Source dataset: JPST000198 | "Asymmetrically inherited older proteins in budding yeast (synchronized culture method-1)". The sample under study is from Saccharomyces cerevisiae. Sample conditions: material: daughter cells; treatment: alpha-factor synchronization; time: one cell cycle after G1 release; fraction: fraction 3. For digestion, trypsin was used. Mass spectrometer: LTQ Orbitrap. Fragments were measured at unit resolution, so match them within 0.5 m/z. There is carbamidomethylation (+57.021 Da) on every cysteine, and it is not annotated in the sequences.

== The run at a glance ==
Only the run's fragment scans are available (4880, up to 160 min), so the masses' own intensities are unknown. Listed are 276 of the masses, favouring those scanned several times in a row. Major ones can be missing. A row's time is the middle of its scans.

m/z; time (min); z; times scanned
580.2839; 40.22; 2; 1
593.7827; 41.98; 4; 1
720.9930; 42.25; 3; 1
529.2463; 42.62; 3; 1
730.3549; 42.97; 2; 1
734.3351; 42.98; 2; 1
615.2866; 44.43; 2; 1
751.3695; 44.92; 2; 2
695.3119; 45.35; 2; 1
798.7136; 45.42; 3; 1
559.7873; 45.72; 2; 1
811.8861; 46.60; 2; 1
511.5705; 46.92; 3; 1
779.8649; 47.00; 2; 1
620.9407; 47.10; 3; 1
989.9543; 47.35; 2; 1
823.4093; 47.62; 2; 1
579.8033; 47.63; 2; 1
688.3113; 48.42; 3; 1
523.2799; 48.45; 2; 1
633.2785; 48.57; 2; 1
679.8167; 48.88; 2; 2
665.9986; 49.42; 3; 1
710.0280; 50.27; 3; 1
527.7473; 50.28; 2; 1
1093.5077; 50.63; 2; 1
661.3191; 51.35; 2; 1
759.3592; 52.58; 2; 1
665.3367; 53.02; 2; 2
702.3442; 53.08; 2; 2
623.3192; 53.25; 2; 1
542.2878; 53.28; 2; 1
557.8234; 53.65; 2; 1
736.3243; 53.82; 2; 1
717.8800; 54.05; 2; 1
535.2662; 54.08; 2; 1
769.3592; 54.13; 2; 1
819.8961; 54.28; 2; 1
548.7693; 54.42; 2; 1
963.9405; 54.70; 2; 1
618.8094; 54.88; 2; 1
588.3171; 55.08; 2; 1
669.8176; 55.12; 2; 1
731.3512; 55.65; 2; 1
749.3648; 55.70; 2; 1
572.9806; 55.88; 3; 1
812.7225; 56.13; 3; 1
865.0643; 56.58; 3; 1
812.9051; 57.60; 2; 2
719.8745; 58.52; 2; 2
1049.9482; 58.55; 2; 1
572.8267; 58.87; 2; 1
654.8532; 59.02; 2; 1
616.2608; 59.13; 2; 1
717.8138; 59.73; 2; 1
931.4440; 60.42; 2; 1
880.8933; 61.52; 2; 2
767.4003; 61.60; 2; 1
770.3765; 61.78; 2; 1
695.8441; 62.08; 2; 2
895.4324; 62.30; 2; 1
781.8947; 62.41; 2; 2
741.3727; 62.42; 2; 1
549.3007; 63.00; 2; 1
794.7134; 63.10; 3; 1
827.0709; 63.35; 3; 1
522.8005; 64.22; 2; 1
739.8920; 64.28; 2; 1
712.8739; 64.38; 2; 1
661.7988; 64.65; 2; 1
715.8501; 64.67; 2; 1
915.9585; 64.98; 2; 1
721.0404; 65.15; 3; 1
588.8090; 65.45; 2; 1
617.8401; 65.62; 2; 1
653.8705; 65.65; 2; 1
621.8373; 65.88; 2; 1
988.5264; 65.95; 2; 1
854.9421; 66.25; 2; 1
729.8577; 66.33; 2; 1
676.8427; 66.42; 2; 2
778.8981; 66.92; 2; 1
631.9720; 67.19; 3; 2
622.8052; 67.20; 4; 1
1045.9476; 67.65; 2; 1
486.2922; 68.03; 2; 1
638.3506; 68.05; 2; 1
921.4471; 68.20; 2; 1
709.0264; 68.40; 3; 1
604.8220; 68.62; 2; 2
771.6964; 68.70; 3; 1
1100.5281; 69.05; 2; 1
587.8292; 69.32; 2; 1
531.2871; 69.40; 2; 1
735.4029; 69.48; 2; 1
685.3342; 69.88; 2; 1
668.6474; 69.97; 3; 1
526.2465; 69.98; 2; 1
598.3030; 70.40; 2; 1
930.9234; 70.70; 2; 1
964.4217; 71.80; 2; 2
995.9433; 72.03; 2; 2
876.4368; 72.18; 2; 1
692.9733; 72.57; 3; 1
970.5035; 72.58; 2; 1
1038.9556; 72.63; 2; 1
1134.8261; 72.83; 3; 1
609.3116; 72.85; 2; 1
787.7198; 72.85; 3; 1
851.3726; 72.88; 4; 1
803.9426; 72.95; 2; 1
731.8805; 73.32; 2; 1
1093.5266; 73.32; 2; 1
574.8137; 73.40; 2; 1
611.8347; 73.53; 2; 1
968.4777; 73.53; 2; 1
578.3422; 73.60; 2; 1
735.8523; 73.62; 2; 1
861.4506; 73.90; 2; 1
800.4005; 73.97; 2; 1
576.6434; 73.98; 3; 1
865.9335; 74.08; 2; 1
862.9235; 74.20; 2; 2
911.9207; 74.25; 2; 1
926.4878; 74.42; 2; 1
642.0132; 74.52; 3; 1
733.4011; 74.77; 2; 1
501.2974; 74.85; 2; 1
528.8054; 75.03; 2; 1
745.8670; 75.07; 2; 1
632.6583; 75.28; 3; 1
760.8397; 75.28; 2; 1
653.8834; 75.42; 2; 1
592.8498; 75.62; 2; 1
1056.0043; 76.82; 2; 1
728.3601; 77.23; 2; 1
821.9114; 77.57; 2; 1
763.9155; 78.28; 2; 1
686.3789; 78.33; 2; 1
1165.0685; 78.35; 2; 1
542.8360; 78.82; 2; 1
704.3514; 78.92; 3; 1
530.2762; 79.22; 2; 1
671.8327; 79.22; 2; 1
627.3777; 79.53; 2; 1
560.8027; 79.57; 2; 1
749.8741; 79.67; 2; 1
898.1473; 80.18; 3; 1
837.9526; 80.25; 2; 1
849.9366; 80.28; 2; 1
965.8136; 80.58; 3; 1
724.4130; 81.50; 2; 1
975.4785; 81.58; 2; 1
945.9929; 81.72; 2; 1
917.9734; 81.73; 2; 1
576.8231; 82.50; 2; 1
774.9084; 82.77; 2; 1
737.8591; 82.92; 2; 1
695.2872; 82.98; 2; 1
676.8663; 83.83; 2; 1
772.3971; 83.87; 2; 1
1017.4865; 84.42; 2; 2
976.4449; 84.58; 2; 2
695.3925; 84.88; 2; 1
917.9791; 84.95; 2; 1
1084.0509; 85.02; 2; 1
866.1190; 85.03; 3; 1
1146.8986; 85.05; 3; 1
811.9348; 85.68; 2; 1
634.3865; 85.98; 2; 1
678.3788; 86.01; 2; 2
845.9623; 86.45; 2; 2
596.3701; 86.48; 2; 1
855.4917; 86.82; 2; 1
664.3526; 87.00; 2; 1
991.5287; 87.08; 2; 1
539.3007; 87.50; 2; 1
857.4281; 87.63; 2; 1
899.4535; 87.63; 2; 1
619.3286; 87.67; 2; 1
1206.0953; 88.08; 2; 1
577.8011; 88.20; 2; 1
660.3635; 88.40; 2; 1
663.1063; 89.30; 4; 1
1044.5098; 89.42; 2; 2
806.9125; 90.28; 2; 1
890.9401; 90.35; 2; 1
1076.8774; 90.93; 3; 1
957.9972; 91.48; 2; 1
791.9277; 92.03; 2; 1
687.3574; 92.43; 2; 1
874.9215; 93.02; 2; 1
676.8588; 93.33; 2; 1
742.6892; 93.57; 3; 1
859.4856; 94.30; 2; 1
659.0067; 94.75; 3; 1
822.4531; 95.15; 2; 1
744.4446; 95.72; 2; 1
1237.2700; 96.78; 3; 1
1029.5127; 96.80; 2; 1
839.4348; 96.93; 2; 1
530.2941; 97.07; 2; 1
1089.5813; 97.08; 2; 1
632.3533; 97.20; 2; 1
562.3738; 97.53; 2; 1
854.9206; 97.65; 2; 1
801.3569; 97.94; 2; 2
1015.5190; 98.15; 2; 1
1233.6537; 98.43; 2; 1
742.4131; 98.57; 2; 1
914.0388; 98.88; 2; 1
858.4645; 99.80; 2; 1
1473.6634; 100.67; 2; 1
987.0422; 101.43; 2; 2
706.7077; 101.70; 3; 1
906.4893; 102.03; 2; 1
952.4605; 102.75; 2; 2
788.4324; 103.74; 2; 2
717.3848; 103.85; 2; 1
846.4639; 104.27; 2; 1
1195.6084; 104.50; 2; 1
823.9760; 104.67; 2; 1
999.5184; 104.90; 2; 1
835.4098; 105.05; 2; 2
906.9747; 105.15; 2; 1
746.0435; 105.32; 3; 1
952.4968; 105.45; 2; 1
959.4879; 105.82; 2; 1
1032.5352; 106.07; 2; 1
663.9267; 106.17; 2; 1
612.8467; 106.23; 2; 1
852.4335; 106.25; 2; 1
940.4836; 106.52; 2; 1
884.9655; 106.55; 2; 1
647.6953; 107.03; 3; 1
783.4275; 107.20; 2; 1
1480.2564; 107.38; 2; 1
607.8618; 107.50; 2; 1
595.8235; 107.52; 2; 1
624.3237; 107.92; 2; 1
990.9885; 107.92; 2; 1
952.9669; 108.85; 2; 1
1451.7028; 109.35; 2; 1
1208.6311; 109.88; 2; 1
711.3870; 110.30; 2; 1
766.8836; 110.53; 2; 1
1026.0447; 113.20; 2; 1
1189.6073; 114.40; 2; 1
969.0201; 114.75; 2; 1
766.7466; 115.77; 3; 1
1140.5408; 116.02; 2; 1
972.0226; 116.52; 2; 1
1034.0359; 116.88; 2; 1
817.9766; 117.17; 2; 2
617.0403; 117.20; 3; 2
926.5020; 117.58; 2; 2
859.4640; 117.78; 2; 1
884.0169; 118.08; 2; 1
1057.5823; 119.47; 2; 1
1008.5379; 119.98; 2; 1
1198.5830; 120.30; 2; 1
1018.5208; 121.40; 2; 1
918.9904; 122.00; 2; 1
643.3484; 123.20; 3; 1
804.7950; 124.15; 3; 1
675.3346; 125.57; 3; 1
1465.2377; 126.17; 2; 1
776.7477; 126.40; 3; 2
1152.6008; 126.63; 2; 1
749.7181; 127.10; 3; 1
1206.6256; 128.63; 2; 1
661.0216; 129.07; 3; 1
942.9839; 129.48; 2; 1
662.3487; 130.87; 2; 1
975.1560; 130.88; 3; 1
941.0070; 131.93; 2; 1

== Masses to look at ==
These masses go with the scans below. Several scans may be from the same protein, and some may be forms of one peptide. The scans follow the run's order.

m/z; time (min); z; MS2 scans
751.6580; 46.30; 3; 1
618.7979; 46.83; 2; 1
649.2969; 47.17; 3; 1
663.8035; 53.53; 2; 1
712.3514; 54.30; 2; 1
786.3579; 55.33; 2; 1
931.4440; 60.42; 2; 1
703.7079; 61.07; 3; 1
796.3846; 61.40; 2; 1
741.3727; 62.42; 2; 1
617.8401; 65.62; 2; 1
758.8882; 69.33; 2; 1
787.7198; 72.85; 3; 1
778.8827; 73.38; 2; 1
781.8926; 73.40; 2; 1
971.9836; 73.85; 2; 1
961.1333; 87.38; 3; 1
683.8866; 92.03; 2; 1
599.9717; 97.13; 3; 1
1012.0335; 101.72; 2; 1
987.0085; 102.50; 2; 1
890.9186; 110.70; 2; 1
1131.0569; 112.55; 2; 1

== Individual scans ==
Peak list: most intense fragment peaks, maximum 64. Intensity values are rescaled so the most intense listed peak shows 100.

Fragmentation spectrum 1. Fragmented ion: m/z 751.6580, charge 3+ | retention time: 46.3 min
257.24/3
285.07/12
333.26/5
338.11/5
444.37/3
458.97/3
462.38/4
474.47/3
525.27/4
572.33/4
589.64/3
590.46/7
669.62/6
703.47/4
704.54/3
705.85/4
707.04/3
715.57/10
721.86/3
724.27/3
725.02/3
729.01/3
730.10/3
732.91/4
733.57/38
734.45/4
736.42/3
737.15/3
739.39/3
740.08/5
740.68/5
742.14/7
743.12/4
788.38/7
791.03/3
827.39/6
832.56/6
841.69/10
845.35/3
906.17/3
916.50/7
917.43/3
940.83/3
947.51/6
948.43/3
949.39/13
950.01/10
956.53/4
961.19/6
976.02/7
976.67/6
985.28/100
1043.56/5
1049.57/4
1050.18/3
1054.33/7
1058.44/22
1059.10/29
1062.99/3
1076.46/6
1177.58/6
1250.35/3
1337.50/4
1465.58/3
ID: HFASETDGACTEDEIKEGEK
Confidence: almost certain, 99%
Runners-up: none close
From: G2/mitotic-specific cyclin-2 (CLB2, P24869)
Peak identities:
a2 257.24
b2 285.07
y3 333.26
b3-H2O 338.11
y4 462.38
y5 590.46
y11²⁺ 669.62
y6 703.47
y13²⁺ 733.57
b7 788.38
y14²⁺ 791.03
b8-H2O 827.39
y15²⁺ 841.69
b8 845.35
y16²⁺ 906.17
b9 916.50
b9 iso1 917.43
y8 947.51
y8 iso1 948.43
y17²⁺ 949.39
b17²⁺ 961.19
y18²⁺ 985.28
y11 1337.50
y13 1465.58

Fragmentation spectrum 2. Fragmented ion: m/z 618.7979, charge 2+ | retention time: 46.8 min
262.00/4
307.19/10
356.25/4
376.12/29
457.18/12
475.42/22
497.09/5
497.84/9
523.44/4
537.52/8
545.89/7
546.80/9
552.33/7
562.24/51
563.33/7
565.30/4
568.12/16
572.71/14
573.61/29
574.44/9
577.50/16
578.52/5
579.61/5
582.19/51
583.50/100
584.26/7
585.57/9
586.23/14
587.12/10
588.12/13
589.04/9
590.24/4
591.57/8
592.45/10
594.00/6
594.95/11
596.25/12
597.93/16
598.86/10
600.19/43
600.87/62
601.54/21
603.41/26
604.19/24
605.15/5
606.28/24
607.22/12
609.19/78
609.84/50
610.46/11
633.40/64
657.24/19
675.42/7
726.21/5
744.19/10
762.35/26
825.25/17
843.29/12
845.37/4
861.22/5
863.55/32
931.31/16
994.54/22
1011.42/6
ID: EIMTEASVNSR
Confidence: almost certain, 99%
Runners-up: none close
From: SET domain-containing protein 3 (SET3, P36124)
Peak identities:
y2 262.00
b3-H2O 356.25
y3 376.12
b4-H2O 457.18
y4 or b4 475.42
y9²⁺ 497.84
y5 562.24
y5 iso1 563.33
b5-H2O 586.23
precursor-H2O²⁺ 609.84
y6 633.40
b6-H2O 657.24
b6 675.42
y7 or b7 762.35
b8-H2O 843.29
y8-H2O 845.37
y8 863.55
y9 994.54

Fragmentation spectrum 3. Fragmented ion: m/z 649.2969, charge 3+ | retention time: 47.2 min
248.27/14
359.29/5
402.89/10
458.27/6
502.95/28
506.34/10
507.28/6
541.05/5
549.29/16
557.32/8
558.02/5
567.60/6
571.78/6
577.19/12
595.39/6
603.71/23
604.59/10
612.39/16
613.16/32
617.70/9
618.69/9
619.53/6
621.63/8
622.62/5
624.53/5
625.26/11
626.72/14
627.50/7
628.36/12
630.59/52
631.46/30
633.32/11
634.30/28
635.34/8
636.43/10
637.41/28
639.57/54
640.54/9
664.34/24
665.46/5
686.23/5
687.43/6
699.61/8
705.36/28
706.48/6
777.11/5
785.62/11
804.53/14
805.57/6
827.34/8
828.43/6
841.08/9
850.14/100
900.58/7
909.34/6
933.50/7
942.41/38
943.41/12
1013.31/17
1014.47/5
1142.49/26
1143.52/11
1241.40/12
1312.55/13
ID: RNYDDYDAEVAKEETK
Confidence: almost certain, 99%
Runners-up: none close
From: Histone H2A.Z-specific chaperone CHZ1 (CHZ1, P40019)
Peak identities:
y2 248.27
y3-H2O 359.29
y7²⁺ 402.89
y8-H2O²⁺ 458.27
y9²⁺ 502.95
y4 506.34
b4 549.29
b9²⁺ 571.78
b10-H2O²⁺ 612.39
b10²⁺ 621.63
y5 634.30
y5 iso1 635.34
b5 664.34
b5 iso1 665.46
y6-H2O 687.43
y12²⁺ 699.61
y6 705.36
y6 iso1 706.48
b13²⁺ 785.62
y7 804.53
y7 iso1 805.57
b6 827.34
b14-H2O²⁺ 841.08
b14²⁺ 850.14
b15²⁺ 900.58
y8 933.50
b7 942.41
b7 iso1 943.41
b8 1013.31
b8 iso1 1014.47
b9 1142.49
b9 iso1 1143.52
b11 1312.55

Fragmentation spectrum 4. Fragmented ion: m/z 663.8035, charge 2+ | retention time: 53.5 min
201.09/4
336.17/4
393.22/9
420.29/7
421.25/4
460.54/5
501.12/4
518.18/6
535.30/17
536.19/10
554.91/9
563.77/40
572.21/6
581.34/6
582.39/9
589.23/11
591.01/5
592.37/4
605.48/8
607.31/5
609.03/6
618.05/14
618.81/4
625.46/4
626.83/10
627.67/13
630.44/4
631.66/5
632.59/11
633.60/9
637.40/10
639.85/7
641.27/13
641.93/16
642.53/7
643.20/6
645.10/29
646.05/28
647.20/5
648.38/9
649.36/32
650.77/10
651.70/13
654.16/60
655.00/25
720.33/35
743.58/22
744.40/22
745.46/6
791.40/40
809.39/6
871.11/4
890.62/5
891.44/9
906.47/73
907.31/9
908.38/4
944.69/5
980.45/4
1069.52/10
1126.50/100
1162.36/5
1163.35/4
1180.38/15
ID: SIGYDAANDCIK
Confidence: almost certain, 99%
Runners-up: none close
From: Uncharacterized protein YPL245W (YPL245W, Q12179)
Peak identities:
b2 201.09
a4 393.22
y3 420.29
b4 421.25
y4 535.30
y10-H2O²⁺ 554.91
y10²⁺ 563.77
b6-H2O 589.23
b6 607.31
y5 649.36
y6 720.33
y7 791.40
y8 906.47
y9 1069.52
y10 1126.50
b11 1180.38

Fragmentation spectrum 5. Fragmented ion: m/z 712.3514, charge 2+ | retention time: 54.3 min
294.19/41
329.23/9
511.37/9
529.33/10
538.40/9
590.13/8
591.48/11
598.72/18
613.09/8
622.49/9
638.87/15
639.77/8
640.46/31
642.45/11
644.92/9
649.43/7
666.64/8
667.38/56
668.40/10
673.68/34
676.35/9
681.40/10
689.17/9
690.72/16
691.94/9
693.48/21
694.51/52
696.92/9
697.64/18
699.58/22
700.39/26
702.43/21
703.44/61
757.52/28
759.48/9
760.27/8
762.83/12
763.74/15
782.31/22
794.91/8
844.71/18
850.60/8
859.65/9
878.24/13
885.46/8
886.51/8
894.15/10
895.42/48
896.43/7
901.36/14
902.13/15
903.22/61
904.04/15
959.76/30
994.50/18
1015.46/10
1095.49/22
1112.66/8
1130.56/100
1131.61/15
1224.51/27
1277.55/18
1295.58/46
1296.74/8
ID: KAETVIDEEDFK
Confidence: almost certain, 99%
Runners-up: none close
From: rRNA biogenesis protein RRP36 (RRP36, Q12481)
Peak identities:
y2 294.19
b3 329.23
b5-H2O 511.37
b5 529.33
y4 538.40
y10²⁺ 613.09
b6 642.45
y5-H2O 649.43
y5 667.38
y5 iso1 668.40
precursor-H2O²⁺ 703.44
b7 757.52
y6 782.31
b8 886.51
y7 895.42
y7 iso1 896.43
y8 994.50
b9 1015.46
y9 1095.49
b10-H2O 1112.66
b10 1130.56
b10 iso1 1131.61
y10 1224.51
b11 1277.55
y11 1295.58
y11 iso1 1296.74

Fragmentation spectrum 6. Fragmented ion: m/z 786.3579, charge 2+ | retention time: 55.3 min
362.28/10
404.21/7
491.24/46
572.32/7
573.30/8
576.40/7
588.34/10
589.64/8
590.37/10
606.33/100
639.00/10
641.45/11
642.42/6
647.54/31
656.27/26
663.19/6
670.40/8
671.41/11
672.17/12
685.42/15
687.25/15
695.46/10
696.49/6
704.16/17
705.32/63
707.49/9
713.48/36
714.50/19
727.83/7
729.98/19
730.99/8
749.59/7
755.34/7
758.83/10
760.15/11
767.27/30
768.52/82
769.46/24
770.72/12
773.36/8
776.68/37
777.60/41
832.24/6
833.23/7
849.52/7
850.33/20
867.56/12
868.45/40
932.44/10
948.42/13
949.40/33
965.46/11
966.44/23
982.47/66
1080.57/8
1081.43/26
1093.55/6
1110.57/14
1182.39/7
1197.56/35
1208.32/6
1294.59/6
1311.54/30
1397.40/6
ID: IFNSQNYVDSNDR
Confidence: almost certain, 99%
Runners-up: none close
From: SIT4-associating protein SAP185 (SAP185, P40856)
Peak identities:
y3 404.21
y4 491.24
b5-H2O 572.32
b5-NH3 573.30
y5-H2O 588.34
b5 590.37
y5 606.33
y11²⁺ 656.27
b6-NH3 or y6-H2O 687.25
y6 705.32
y12²⁺ 729.98
precursor-H2O²⁺ 777.60
b7-H2O 849.52
b7-NH3 or y7-H2O 850.33
b7 867.56
y7 868.45
b8-H2O 948.42
y8-NH3 965.46
b8 966.44
y8 982.47
b9 1081.43
y9-NH3 1093.55
y9 1110.57
y10 1197.56
y11-NH3 1294.59
y11 1311.54

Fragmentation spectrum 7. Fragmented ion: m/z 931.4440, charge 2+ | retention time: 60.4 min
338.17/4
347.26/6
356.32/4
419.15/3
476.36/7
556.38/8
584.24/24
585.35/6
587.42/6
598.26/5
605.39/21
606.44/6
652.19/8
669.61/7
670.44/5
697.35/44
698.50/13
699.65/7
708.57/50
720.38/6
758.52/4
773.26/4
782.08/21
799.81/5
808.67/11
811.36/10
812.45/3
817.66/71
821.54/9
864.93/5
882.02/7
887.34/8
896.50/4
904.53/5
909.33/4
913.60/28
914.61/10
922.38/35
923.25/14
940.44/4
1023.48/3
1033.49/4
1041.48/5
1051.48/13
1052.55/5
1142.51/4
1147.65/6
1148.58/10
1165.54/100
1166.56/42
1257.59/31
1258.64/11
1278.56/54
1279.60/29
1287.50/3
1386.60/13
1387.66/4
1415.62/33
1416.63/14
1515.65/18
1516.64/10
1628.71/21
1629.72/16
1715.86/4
ID: VEAFHINETTDEEISK
Confidence: almost certain, 99%
Runners-up: none close
From: Uncharacterized protein MRP8 (MRP8, P35719)
Peak identities:
y3 347.26
a4 419.15
y4 476.36
a5 556.38
b5 584.24
b5 iso1 585.35
y5-H2O 587.42
y5 605.39
y5 iso1 606.44
b6 697.35
b6 iso1 698.50
y12²⁺ 708.57
y6 720.38
y13²⁺ 782.08
b7 811.36
b7 iso1 812.45
y14²⁺ 817.66
y7 821.54
y15²⁺ 882.02
y8-H2O 904.53
b8 940.44
b9-H2O 1023.48
y9-H2O 1033.49
b9 1041.48
y9 1051.48
y9 iso1 1052.55
b10 1142.51
y10-NH3 1148.58
y10 1165.54
y10 iso1 1166.56
b11 1257.59
b11 iso1 1258.64
y11 1278.56
y11 iso1 1279.60
b12 1386.60
b12 iso1 1387.66
y12 1415.62
y12 iso1 1416.63
b13 1515.65
b13 iso1 1516.64
b14 1628.71
b14 iso1 1629.72
b15 1715.86

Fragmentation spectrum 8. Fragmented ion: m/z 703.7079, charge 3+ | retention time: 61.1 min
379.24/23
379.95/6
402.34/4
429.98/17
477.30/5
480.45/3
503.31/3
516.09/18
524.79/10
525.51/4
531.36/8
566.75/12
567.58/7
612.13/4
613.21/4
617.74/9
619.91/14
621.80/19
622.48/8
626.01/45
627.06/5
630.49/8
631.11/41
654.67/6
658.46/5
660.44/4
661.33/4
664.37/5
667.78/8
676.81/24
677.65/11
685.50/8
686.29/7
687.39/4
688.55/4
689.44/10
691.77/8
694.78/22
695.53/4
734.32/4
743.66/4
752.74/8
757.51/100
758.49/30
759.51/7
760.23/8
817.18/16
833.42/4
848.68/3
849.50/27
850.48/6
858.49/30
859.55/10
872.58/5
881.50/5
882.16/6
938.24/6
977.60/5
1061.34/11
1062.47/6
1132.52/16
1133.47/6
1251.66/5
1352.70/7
ID: IIGTPIGEQNGLGVENNINR via the M+1 peak
Confidence: about even, 50%
Runners-up: none close
Peak identities:
y3 402.34
y7²⁺ 429.98
y4 516.09
b13²⁺ 626.01
y5 630.49
y12²⁺ 664.37
y14²⁺ 757.51
y7 858.49
y7 iso1 859.55

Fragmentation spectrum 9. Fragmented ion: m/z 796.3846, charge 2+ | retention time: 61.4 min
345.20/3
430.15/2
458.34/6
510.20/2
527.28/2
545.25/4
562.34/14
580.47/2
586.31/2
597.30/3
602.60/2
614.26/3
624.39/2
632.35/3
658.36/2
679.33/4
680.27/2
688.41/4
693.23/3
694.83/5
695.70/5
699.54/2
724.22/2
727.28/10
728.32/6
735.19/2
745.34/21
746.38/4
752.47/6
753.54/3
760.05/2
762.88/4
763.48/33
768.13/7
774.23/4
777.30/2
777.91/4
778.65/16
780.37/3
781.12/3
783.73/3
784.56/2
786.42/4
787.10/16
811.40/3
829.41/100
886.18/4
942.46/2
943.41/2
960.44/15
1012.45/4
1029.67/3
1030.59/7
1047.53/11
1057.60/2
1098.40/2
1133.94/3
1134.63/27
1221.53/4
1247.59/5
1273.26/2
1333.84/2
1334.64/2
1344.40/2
ID: TDQISSMPGINEATK
Confidence: almost certain, 99%
Runners-up: none close
From: Tricalbin-2 (TCB2, P48231)
Peak identities:
b3 345.20
b4 458.34
b5-H2O 527.28
y5 562.34
b6-H2O 614.26
y12²⁺ 624.39
b6 632.35
y13²⁺ 688.41
b7-H2O 745.34
b7 763.48
precursor-H2O²⁺ 787.10
y8-H2O 811.40
y8 829.41
y9-H2O 942.46
y9 960.44
b10-H2O 1012.45
y10-H2O 1029.67
y10 1047.53
y11 1134.63
y12 1247.59

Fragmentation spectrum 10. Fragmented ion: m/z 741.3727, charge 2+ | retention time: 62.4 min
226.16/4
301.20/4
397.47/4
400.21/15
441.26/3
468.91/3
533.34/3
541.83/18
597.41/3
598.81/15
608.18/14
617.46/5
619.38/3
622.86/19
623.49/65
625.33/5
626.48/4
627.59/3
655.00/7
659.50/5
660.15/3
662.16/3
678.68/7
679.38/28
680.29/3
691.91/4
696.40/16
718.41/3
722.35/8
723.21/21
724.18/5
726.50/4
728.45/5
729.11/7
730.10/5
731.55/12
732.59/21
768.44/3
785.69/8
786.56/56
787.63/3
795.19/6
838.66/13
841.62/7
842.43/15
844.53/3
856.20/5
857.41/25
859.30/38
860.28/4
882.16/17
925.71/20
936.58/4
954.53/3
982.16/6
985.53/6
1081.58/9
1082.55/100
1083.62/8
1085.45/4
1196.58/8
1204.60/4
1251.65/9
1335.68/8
ID: DNEGNEVVPKPQR
Confidence: highly likely, 85%
Runners-up: none close
From: General transcription and DNA repair factor IIH subunit TFB1 (TFB1, P32776)
Peak identities:
y3 400.21
b10²⁺ 541.83
y5 625.33
precursor-H2O²⁺ 732.59
b8 857.41
b9-H2O 936.58
b9 954.53
b10 1082.55
b10 iso1 1083.62

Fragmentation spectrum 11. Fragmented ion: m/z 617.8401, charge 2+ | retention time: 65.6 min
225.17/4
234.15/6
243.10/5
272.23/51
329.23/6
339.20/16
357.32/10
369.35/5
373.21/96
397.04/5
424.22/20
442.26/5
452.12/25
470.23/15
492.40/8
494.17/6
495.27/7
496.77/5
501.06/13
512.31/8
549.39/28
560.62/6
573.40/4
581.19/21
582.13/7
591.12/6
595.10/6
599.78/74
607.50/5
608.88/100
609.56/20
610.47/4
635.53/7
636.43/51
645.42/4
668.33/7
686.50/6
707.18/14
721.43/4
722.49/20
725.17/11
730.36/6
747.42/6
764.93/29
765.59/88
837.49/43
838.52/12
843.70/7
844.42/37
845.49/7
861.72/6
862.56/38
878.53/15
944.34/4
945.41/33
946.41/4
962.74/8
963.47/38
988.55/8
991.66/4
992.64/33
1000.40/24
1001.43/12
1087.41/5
ID: EINIESGLTPR(+6.02)
Confidence: almost certain, 99%
Runners-up: none close
From: Malate dehydrogenase, cytoplasmic (MDH2, P22133)
Peak identities:
b2-H2O 225.17
b2 243.10
a3 329.23
b3-H2O 339.20
b3 357.32
a4 442.26
b4-H2O 452.12
b4 470.23
y4 492.40
y9²⁺ 496.77
y5 549.39
b5-H2O 581.19
b5-H2O iso1 582.13
precursor-H2O²⁺ 608.88
y6 636.43
b6-H2O 668.33
b6 686.50
y7-H2O 747.42
y7 765.59
y8 878.53
y9 992.64

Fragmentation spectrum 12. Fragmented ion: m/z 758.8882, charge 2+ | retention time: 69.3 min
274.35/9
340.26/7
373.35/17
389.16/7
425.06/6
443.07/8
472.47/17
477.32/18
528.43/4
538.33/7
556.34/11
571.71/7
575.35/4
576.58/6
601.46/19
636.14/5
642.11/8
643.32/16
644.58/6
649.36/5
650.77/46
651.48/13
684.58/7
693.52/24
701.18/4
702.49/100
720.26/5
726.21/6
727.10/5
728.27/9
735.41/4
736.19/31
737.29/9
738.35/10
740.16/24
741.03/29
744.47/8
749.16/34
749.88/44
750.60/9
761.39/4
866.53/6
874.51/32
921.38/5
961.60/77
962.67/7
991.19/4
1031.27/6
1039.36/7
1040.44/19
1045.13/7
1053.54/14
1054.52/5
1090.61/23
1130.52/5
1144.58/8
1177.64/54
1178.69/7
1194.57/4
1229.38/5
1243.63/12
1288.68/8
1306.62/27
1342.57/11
ID: LPESESLCEVVVR
Confidence: almost certain, 99%
Runners-up: none close
From: Phosphoglycerate mutase 3 (GPM3, Q12326)
Peak identities:
y2 274.35
b3 340.26
y3 373.35
y4 472.47
a5 528.43
b5-H2O 538.33
b5 556.34
y5 601.46
b6 643.32
y12-H2O²⁺ 693.52
y12²⁺ 702.49
b7-H2O 738.35
y6-NH3 744.47
precursor-H2O²⁺ 749.88
y6 761.39
y7 874.51
y8 961.60
y8 iso1 962.67
y9 1090.61
b10 1144.58
y10 1177.64
y10 iso1 1178.69
b11 1243.63
y11-H2O 1288.68
y11 1306.62
b12 1342.57

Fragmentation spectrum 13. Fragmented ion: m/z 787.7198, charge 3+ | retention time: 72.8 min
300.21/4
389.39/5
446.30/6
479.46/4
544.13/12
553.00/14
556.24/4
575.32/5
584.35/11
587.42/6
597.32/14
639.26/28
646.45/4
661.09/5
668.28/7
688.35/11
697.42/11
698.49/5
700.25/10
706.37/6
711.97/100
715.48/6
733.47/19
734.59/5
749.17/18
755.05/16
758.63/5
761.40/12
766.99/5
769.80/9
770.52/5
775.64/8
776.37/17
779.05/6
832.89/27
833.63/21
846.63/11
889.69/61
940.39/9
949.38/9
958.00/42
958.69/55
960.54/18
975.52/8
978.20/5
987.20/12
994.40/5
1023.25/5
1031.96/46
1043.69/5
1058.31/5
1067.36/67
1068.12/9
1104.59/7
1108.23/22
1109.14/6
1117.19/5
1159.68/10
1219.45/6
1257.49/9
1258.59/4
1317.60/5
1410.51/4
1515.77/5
Relative to scan 7, the neutral mass is about 499.26 Da heavier. Recurring here: that scan's b5, b6, b8, b11 and b13. Shifted by that mass, divided by the ion's charge: scan 7's y3 to 846.63 (y7 here), y4 to 975.52 (y8 here), y5 to 1104.59 (y9 here), y12²⁺ to 958.00 (y16²⁺ here), y13²⁺ to 1031.96 (y17²⁺ here).
ID: VEAFHINETTDEEISKELEK
Confidence: almost certain, 99%
Runners-up: none close
From: Uncharacterized protein MRP8 (MRP8, P35719)
Peak identities:
b3 300.21
y3 389.39
y9²⁺ 553.00
b5 584.35
y16³⁺ 639.26
y5 646.45
y11²⁺ 661.09
y17³⁺ 688.35
b6 697.42
b6 iso1 698.49
y6-H2O 715.48
y6 733.47
y6 iso1 734.59
y19³⁺ 755.05
b13²⁺ 758.63
y13-H2O²⁺ 766.99
y13²⁺ 776.37
y14²⁺ 832.89
y7 846.63
y15²⁺ 889.69
b8 940.39
y16²⁺ 958.00
y8 975.52
b17-H2O²⁺ 978.20
b17²⁺ 987.20
y17²⁺ 1031.96
b18²⁺ 1043.69
y18²⁺ 1067.36
y9 1104.59
b19²⁺ 1108.23
b11 1257.49
b11 iso1 1258.59
b13 1515.77

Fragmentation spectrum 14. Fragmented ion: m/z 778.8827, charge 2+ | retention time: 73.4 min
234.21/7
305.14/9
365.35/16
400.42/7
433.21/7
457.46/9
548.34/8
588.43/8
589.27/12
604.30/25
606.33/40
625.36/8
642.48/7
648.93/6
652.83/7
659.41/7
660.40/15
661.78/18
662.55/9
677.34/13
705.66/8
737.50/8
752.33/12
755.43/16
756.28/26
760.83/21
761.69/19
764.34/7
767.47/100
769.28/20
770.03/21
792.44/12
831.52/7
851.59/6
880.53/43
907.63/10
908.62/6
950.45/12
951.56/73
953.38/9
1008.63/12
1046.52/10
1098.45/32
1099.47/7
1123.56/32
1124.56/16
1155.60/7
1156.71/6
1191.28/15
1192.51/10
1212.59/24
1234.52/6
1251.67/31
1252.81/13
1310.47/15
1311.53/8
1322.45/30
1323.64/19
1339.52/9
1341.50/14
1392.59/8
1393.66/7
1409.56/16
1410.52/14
ID: TNENFAIYSDALAK
Confidence: almost certain, 99%
Runners-up: none close
From: Isoamyl acetate-hydrolyzing esterase (IAH1, P41734)
Peak identities:
b5-H2O 588.43
b5-NH3 589.27
y6 604.30
b5 606.33
b6-H2O 659.41
b6-NH3 660.40
b6 677.34
y7 767.47
precursor-H2O²⁺ 770.03
y8 880.53
y9 951.56
b8 953.38
y10 1098.45
y10 iso1 1099.47
b10 1155.60
b10 iso1 1156.71
y11 1212.59
b12 1339.52
y12 1341.50
b13-H2O 1392.59

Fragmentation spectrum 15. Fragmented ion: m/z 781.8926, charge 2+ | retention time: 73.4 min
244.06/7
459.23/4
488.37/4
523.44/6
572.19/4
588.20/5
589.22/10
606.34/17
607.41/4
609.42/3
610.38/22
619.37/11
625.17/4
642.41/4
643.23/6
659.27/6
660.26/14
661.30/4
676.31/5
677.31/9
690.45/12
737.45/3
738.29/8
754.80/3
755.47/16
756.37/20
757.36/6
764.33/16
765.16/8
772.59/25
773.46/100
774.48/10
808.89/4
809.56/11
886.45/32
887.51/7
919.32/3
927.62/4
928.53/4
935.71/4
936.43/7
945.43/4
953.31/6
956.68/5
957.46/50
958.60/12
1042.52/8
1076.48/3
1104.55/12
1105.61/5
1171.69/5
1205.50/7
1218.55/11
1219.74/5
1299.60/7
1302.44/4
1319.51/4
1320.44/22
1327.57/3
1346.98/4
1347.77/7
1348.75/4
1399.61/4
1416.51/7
Against scan 14, this peptide measures about 6.02 Da heavier. Recurring here: that scan's b5, b6 and b8. Shifted by that mass: scan 14's y6 to 610.38, y8 to 886.45, y9 to 957.46, y10 to 1104.55, y11 to 1218.55.
ID: TNENFAIYSDALAK(+6.02)
Confidence: almost certain, 99%
Runners-up: none close
From: Isoamyl acetate-hydrolyzing esterase (IAH1, P41734)
Peak identities:
b4 459.23
y5 523.44
b5-H2O 588.20
b5-NH3 589.22
b5 606.34
b5 iso1 607.41
y6 610.38
b6-H2O 659.27
b6-NH3 660.26
b6-NH3 iso1 661.30
b6 677.31
y7-H2O 755.47
y7-NH3 756.37
y7-NH3 iso1 757.36
y8 886.45
y8 iso1 887.51
b8-NH3 936.43
b8 953.31
y9 957.46
y9 iso1 958.60
y10 1104.55
y10 iso1 1105.61
y11 1218.55
y11 iso1 1219.74
y12 1347.77
y12 iso1 1348.75

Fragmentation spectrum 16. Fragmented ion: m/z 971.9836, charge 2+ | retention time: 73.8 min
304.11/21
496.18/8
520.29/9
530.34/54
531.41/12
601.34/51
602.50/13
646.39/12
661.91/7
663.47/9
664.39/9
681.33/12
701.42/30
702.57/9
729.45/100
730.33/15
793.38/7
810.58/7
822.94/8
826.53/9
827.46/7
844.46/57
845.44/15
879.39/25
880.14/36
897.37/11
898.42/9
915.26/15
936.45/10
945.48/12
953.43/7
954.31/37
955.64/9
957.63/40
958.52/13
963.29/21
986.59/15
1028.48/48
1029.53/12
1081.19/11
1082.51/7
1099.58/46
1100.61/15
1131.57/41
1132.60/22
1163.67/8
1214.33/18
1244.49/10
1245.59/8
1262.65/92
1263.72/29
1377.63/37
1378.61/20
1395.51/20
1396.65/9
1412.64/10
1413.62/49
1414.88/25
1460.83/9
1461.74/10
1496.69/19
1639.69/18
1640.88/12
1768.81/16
ID: not identified

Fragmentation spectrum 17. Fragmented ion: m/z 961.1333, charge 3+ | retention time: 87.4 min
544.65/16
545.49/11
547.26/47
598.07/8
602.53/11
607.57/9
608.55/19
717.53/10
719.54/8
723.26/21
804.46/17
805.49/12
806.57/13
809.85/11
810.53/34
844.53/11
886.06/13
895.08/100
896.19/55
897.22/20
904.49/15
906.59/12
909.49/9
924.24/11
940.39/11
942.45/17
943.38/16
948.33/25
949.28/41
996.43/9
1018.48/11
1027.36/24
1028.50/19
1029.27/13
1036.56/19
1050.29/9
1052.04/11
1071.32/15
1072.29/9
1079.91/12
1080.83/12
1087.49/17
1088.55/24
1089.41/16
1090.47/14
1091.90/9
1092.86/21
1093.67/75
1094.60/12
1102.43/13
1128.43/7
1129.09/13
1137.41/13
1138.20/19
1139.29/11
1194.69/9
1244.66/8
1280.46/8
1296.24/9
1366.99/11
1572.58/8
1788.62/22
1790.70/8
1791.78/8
ID: AFQQEGGDAWQQLLTDGLHFSGKGYK
Confidence: about even, 60%
Runners-up: none close
From: Isoamyl acetate-hydrolyzing esterase (IAH1, P41734), if the peptide is right
Peak identities:
y10²⁺ 547.26
b16-H2O²⁺ 886.06
b16²⁺ 895.08
b9 904.49
y9 1036.56
y10 1093.67
y10 iso1 1094.60

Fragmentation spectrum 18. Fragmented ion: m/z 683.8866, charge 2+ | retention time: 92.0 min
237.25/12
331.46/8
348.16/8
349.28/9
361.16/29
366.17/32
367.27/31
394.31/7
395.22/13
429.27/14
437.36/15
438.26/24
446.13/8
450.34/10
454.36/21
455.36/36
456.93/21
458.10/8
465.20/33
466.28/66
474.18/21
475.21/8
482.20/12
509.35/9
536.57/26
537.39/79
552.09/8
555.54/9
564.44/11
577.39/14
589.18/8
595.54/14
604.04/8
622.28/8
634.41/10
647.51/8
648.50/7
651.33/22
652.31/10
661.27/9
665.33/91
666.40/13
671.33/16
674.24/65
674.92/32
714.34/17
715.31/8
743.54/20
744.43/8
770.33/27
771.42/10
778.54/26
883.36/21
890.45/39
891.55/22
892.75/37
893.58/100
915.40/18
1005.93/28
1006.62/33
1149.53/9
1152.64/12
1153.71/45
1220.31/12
ID: VNFIDVDNLIAK(+6.02)
Confidence: almost certain, 99%
Runners-up: none close
From: Small ribosomal subunit protein mS26 (PET123, P17558)
Peak identities:
b3 361.16
y4 450.34
b4 474.18
b4 iso1 475.21
y5 564.44
y10²⁺ 577.39
b5 589.18
y11²⁺ 634.41
b6-NH3 671.33
precursor-H2O²⁺ 674.92
y7 778.54
y8 893.58
y9 1006.62
y10 1153.71

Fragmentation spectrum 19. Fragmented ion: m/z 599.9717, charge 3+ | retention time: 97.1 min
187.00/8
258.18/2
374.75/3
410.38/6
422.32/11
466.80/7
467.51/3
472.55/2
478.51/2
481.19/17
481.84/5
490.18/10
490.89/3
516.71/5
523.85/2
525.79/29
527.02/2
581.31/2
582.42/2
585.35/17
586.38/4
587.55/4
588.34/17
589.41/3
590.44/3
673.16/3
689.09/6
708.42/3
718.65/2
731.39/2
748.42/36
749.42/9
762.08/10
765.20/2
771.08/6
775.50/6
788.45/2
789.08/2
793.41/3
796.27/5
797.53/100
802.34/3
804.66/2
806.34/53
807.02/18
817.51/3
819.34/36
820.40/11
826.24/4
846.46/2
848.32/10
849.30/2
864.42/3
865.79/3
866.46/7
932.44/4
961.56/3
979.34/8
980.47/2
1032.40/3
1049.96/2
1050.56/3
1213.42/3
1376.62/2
ID: EQYQAISLVNYNVEK
Confidence: more likely than not, 80%
Runners-up: none close
From: 2-isopropylmalate synthase (LEU4, P06208), if the peptide is right
Peak identities:
b8²⁺ 467.51
y8-H2O²⁺ or y8-NH3²⁺ 481.19
y8²⁺ 490.18
b9²⁺ 516.71
y6-H2O 748.42
y6-H2O iso1 749.42
b13²⁺ or y13-H2O²⁺ 762.08
y13²⁺ 771.08
b7-H2O 802.34
b14-H2O²⁺ 817.51
y7-NH3 848.32
y7-NH3 iso1 849.30
b9 1032.40

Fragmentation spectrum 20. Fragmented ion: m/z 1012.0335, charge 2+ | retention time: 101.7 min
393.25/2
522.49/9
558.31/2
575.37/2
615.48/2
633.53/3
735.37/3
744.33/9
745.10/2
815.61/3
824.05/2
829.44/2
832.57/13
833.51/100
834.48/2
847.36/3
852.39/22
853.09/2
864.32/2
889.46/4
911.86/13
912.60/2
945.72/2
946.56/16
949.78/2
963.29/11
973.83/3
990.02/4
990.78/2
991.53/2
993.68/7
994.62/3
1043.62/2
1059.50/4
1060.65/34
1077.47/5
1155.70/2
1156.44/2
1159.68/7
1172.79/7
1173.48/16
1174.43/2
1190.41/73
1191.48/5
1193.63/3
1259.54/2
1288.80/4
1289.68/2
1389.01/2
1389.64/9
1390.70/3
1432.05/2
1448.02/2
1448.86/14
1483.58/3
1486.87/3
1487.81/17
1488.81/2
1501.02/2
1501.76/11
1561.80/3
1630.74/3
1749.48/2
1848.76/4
ID: AENFICEVNIPTIELVR(+6.02)
Confidence: almost certain, 99%
Runners-up: none close
From: Tricalbin-2 (TCB2, P48231)
Peak identities:
y3 393.25
y4 or y9-NH3²⁺ 522.49
b5-NH3 558.31
b5 575.37
b6 735.37
y7-H2O 815.61
y7 833.51
y7 iso1 834.48
b7-NH3 847.36
b7 864.32
y15²⁺ 911.86
y8 946.56
b8 963.29
y9-NH3 1043.62
b9-H2O 1059.50
y9 1060.65
b9 1077.47
y10 1159.68
b10-NH3 1173.48
b10-NH3 iso1 1174.43
b10 1190.41
b10 iso1 1191.48
y11 1288.80
y11 iso1 1289.68
y12 1448.86
b13-H2O 1483.58
b13 1501.76
y13 1561.80
b14 1630.74

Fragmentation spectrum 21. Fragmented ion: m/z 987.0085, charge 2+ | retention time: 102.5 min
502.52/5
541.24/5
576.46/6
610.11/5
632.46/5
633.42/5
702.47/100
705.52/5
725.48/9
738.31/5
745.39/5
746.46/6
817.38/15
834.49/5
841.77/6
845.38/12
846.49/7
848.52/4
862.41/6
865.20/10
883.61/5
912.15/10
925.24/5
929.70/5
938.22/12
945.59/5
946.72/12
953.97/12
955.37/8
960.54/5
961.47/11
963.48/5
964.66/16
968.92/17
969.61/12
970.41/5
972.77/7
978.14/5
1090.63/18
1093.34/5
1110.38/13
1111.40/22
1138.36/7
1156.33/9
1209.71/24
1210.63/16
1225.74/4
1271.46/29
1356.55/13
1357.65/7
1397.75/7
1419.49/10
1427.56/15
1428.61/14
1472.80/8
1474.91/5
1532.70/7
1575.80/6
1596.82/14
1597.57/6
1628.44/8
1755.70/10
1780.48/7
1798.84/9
ID: NNLVIDTILCDPPYGIR
Confidence: almost certain, 99%
Runners-up: none close
From: tRNA (guanine(10)-N(2))-methyltransferase (TRM11, Q12463)
Peak identities:
y6 702.47
y7 817.38
b8 883.61
precursor-H2O²⁺ 978.14
y9 1090.63
b10 1156.33
b11 1271.46
y12 1419.49
y13 1532.70
b16 1798.84

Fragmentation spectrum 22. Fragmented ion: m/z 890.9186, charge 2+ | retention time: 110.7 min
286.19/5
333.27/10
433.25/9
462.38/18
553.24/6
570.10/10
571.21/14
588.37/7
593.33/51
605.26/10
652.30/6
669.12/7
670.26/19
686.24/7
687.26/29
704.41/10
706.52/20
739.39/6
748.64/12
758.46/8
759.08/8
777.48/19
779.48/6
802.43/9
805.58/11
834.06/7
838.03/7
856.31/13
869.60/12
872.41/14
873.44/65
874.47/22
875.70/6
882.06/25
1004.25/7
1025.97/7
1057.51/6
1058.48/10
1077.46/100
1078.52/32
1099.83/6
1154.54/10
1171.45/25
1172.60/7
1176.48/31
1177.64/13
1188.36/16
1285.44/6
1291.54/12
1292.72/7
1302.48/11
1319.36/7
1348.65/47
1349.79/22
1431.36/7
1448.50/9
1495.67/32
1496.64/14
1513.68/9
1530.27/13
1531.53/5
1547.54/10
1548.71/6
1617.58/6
ID: NGNFGDVWNAIMEVSK
Confidence: almost certain, 99%
Runners-up: none close
From: Putative uncharacterized protein YHR045W (YHR045W, P38775)
Peak identities:
b3 286.19
y3 333.27
b4 433.25
y4 462.38
b6-NH3 588.37
y5 593.33
b6 605.26
b7-H2O 686.24
b7-NH3 687.26
b7 704.41
y6 706.52
y13-H2O²⁺ 739.39
y13²⁺ 748.64
y7 777.48
y14²⁺ 805.58
y15²⁺ 834.06
b8-H2O 872.41
b8-NH3 or y8-H2O 873.44
precursor-H2O²⁺ 882.06
b9 1004.25
b10-H2O 1057.51
b10-NH3 1058.48
y9 1077.46
y9 iso1 1078.52
b11-NH3 1171.45
b11-NH3 iso1 1172.60
y10 1176.48
y10 iso1 1177.64
b11 1188.36
y11 1291.54
y11 iso1 1292.72
b12-NH3 1302.48
b12 1319.36
y12 1348.65
y12 iso1 1349.79
b13 1448.50
y13 1495.67
y13 iso1 1496.64
b14 1547.54
b14 iso1 1548.71
b15-NH3 1617.58

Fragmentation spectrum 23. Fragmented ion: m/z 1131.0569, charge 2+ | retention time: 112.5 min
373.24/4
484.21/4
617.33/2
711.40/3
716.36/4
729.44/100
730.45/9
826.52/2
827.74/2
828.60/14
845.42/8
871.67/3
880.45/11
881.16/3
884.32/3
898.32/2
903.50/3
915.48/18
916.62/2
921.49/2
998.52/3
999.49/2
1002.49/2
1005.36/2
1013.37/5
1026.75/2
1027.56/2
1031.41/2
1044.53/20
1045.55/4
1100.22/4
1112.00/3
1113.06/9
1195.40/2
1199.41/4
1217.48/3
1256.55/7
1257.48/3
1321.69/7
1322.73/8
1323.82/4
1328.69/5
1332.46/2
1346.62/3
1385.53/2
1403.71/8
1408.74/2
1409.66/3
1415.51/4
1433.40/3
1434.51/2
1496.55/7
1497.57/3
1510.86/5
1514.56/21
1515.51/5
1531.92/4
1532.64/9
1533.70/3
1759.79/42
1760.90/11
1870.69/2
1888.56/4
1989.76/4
ID: WDTVPMQFLVESVPQMTPR
Confidence: almost certain, 99%
Runners-up: none close
From: NADPH--cytochrome P450 reductase (NCP1, P16603)
Peak identities:
y3 373.24
b4-H2O 484.21
y6-H2O 711.40
y6 729.44
y7 828.60
y15²⁺ 880.45
y8-NH3 898.32
y8 915.48
y8 iso1 916.62
b8 1005.36
y9-NH3 1027.56
y9 1044.53
y9 iso1 1045.55
b10 1217.48
y11 1256.55
y11 iso1 1257.48
b11-H2O 1328.69
b11 1346.62
y12 1403.71
b13-H2O or y13-NH3 1514.56
y13 1531.92
b13 1532.64
b13 iso1 1533.70
y15 1759.79
y15 iso1 1760.90
b17 1989.76

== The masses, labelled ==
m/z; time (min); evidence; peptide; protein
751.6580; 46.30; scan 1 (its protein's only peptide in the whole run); HFASETDGACTEDEIKEGEK; CLB2 (rests on one peptide)
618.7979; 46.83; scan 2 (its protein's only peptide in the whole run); EIMTEASVNSR; SET3 (rests on one peptide)
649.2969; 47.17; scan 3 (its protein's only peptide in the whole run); RNYDDYDAEVAKEETK; CHZ1 (rests on one peptide)
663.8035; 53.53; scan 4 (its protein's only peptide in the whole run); SIGYDAANDCIK; YPL245W (rests on one peptide)
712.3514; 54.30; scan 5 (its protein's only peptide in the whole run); KAETVIDEEDFK; RRP36 (rests on one peptide)
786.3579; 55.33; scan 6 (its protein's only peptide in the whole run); IFNSQNYVDSNDR; SAP185 (rests on one peptide)
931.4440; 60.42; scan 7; VEAFHINETTDEEISK; MRP8
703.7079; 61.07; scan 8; IIGTPIGEQNGLGVENNINR via the M+1 peak (only a guess); -
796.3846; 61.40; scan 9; TDQISSMPGINEATK; TCB2
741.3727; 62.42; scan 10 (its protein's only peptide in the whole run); DNEGNEVVPKPQR; TFB1 (rests on one peptide)
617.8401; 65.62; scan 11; EINIESGLTPR(+6.02); MDH2
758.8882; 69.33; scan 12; LPESESLCEVVVR; GPM3
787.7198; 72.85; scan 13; VEAFHINETTDEEISKELEK; MRP8
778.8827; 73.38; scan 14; TNENFAIYSDALAK; IAH1
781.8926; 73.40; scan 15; TNENFAIYSDALAK(+6.02); IAH1
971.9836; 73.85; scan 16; unknown; -
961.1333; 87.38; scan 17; AFQQEGGDAWQQLLTDGLHFSGKGYK (uncertain); IAH1, if the peptide is right
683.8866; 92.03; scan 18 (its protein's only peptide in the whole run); VNFIDVDNLIAK(+6.02); PET123 (rests on one peptide)
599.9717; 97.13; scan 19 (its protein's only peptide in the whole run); EQYQAISLVNYNVEK (uncertain); LEU4, if the peptide is right (rests on one peptide)
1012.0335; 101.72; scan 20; AENFICEVNIPTIELVR(+6.02); TCB2
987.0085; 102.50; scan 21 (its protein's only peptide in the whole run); NNLVIDTILCDPPYGIR; TRM11 (rests on one peptide)
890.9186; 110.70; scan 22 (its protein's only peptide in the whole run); NGNFGDVWNAIMEVSK; YHR045W (rests on one peptide)
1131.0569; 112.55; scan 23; WDTVPMQFLVESVPQMTPR; NCP1

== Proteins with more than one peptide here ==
- Scans 7 and 13: 2 peptides of Uncharacterized protein MRP8 (MRP8, P35719). These scans cover residues 172-191 of its 219 residues.
- Scans 9 and 20: 2 peptides of Tricalbin-2 (TCB2, P48231). These scans cover residues 10-24 and 924-940 of its 1178 residues.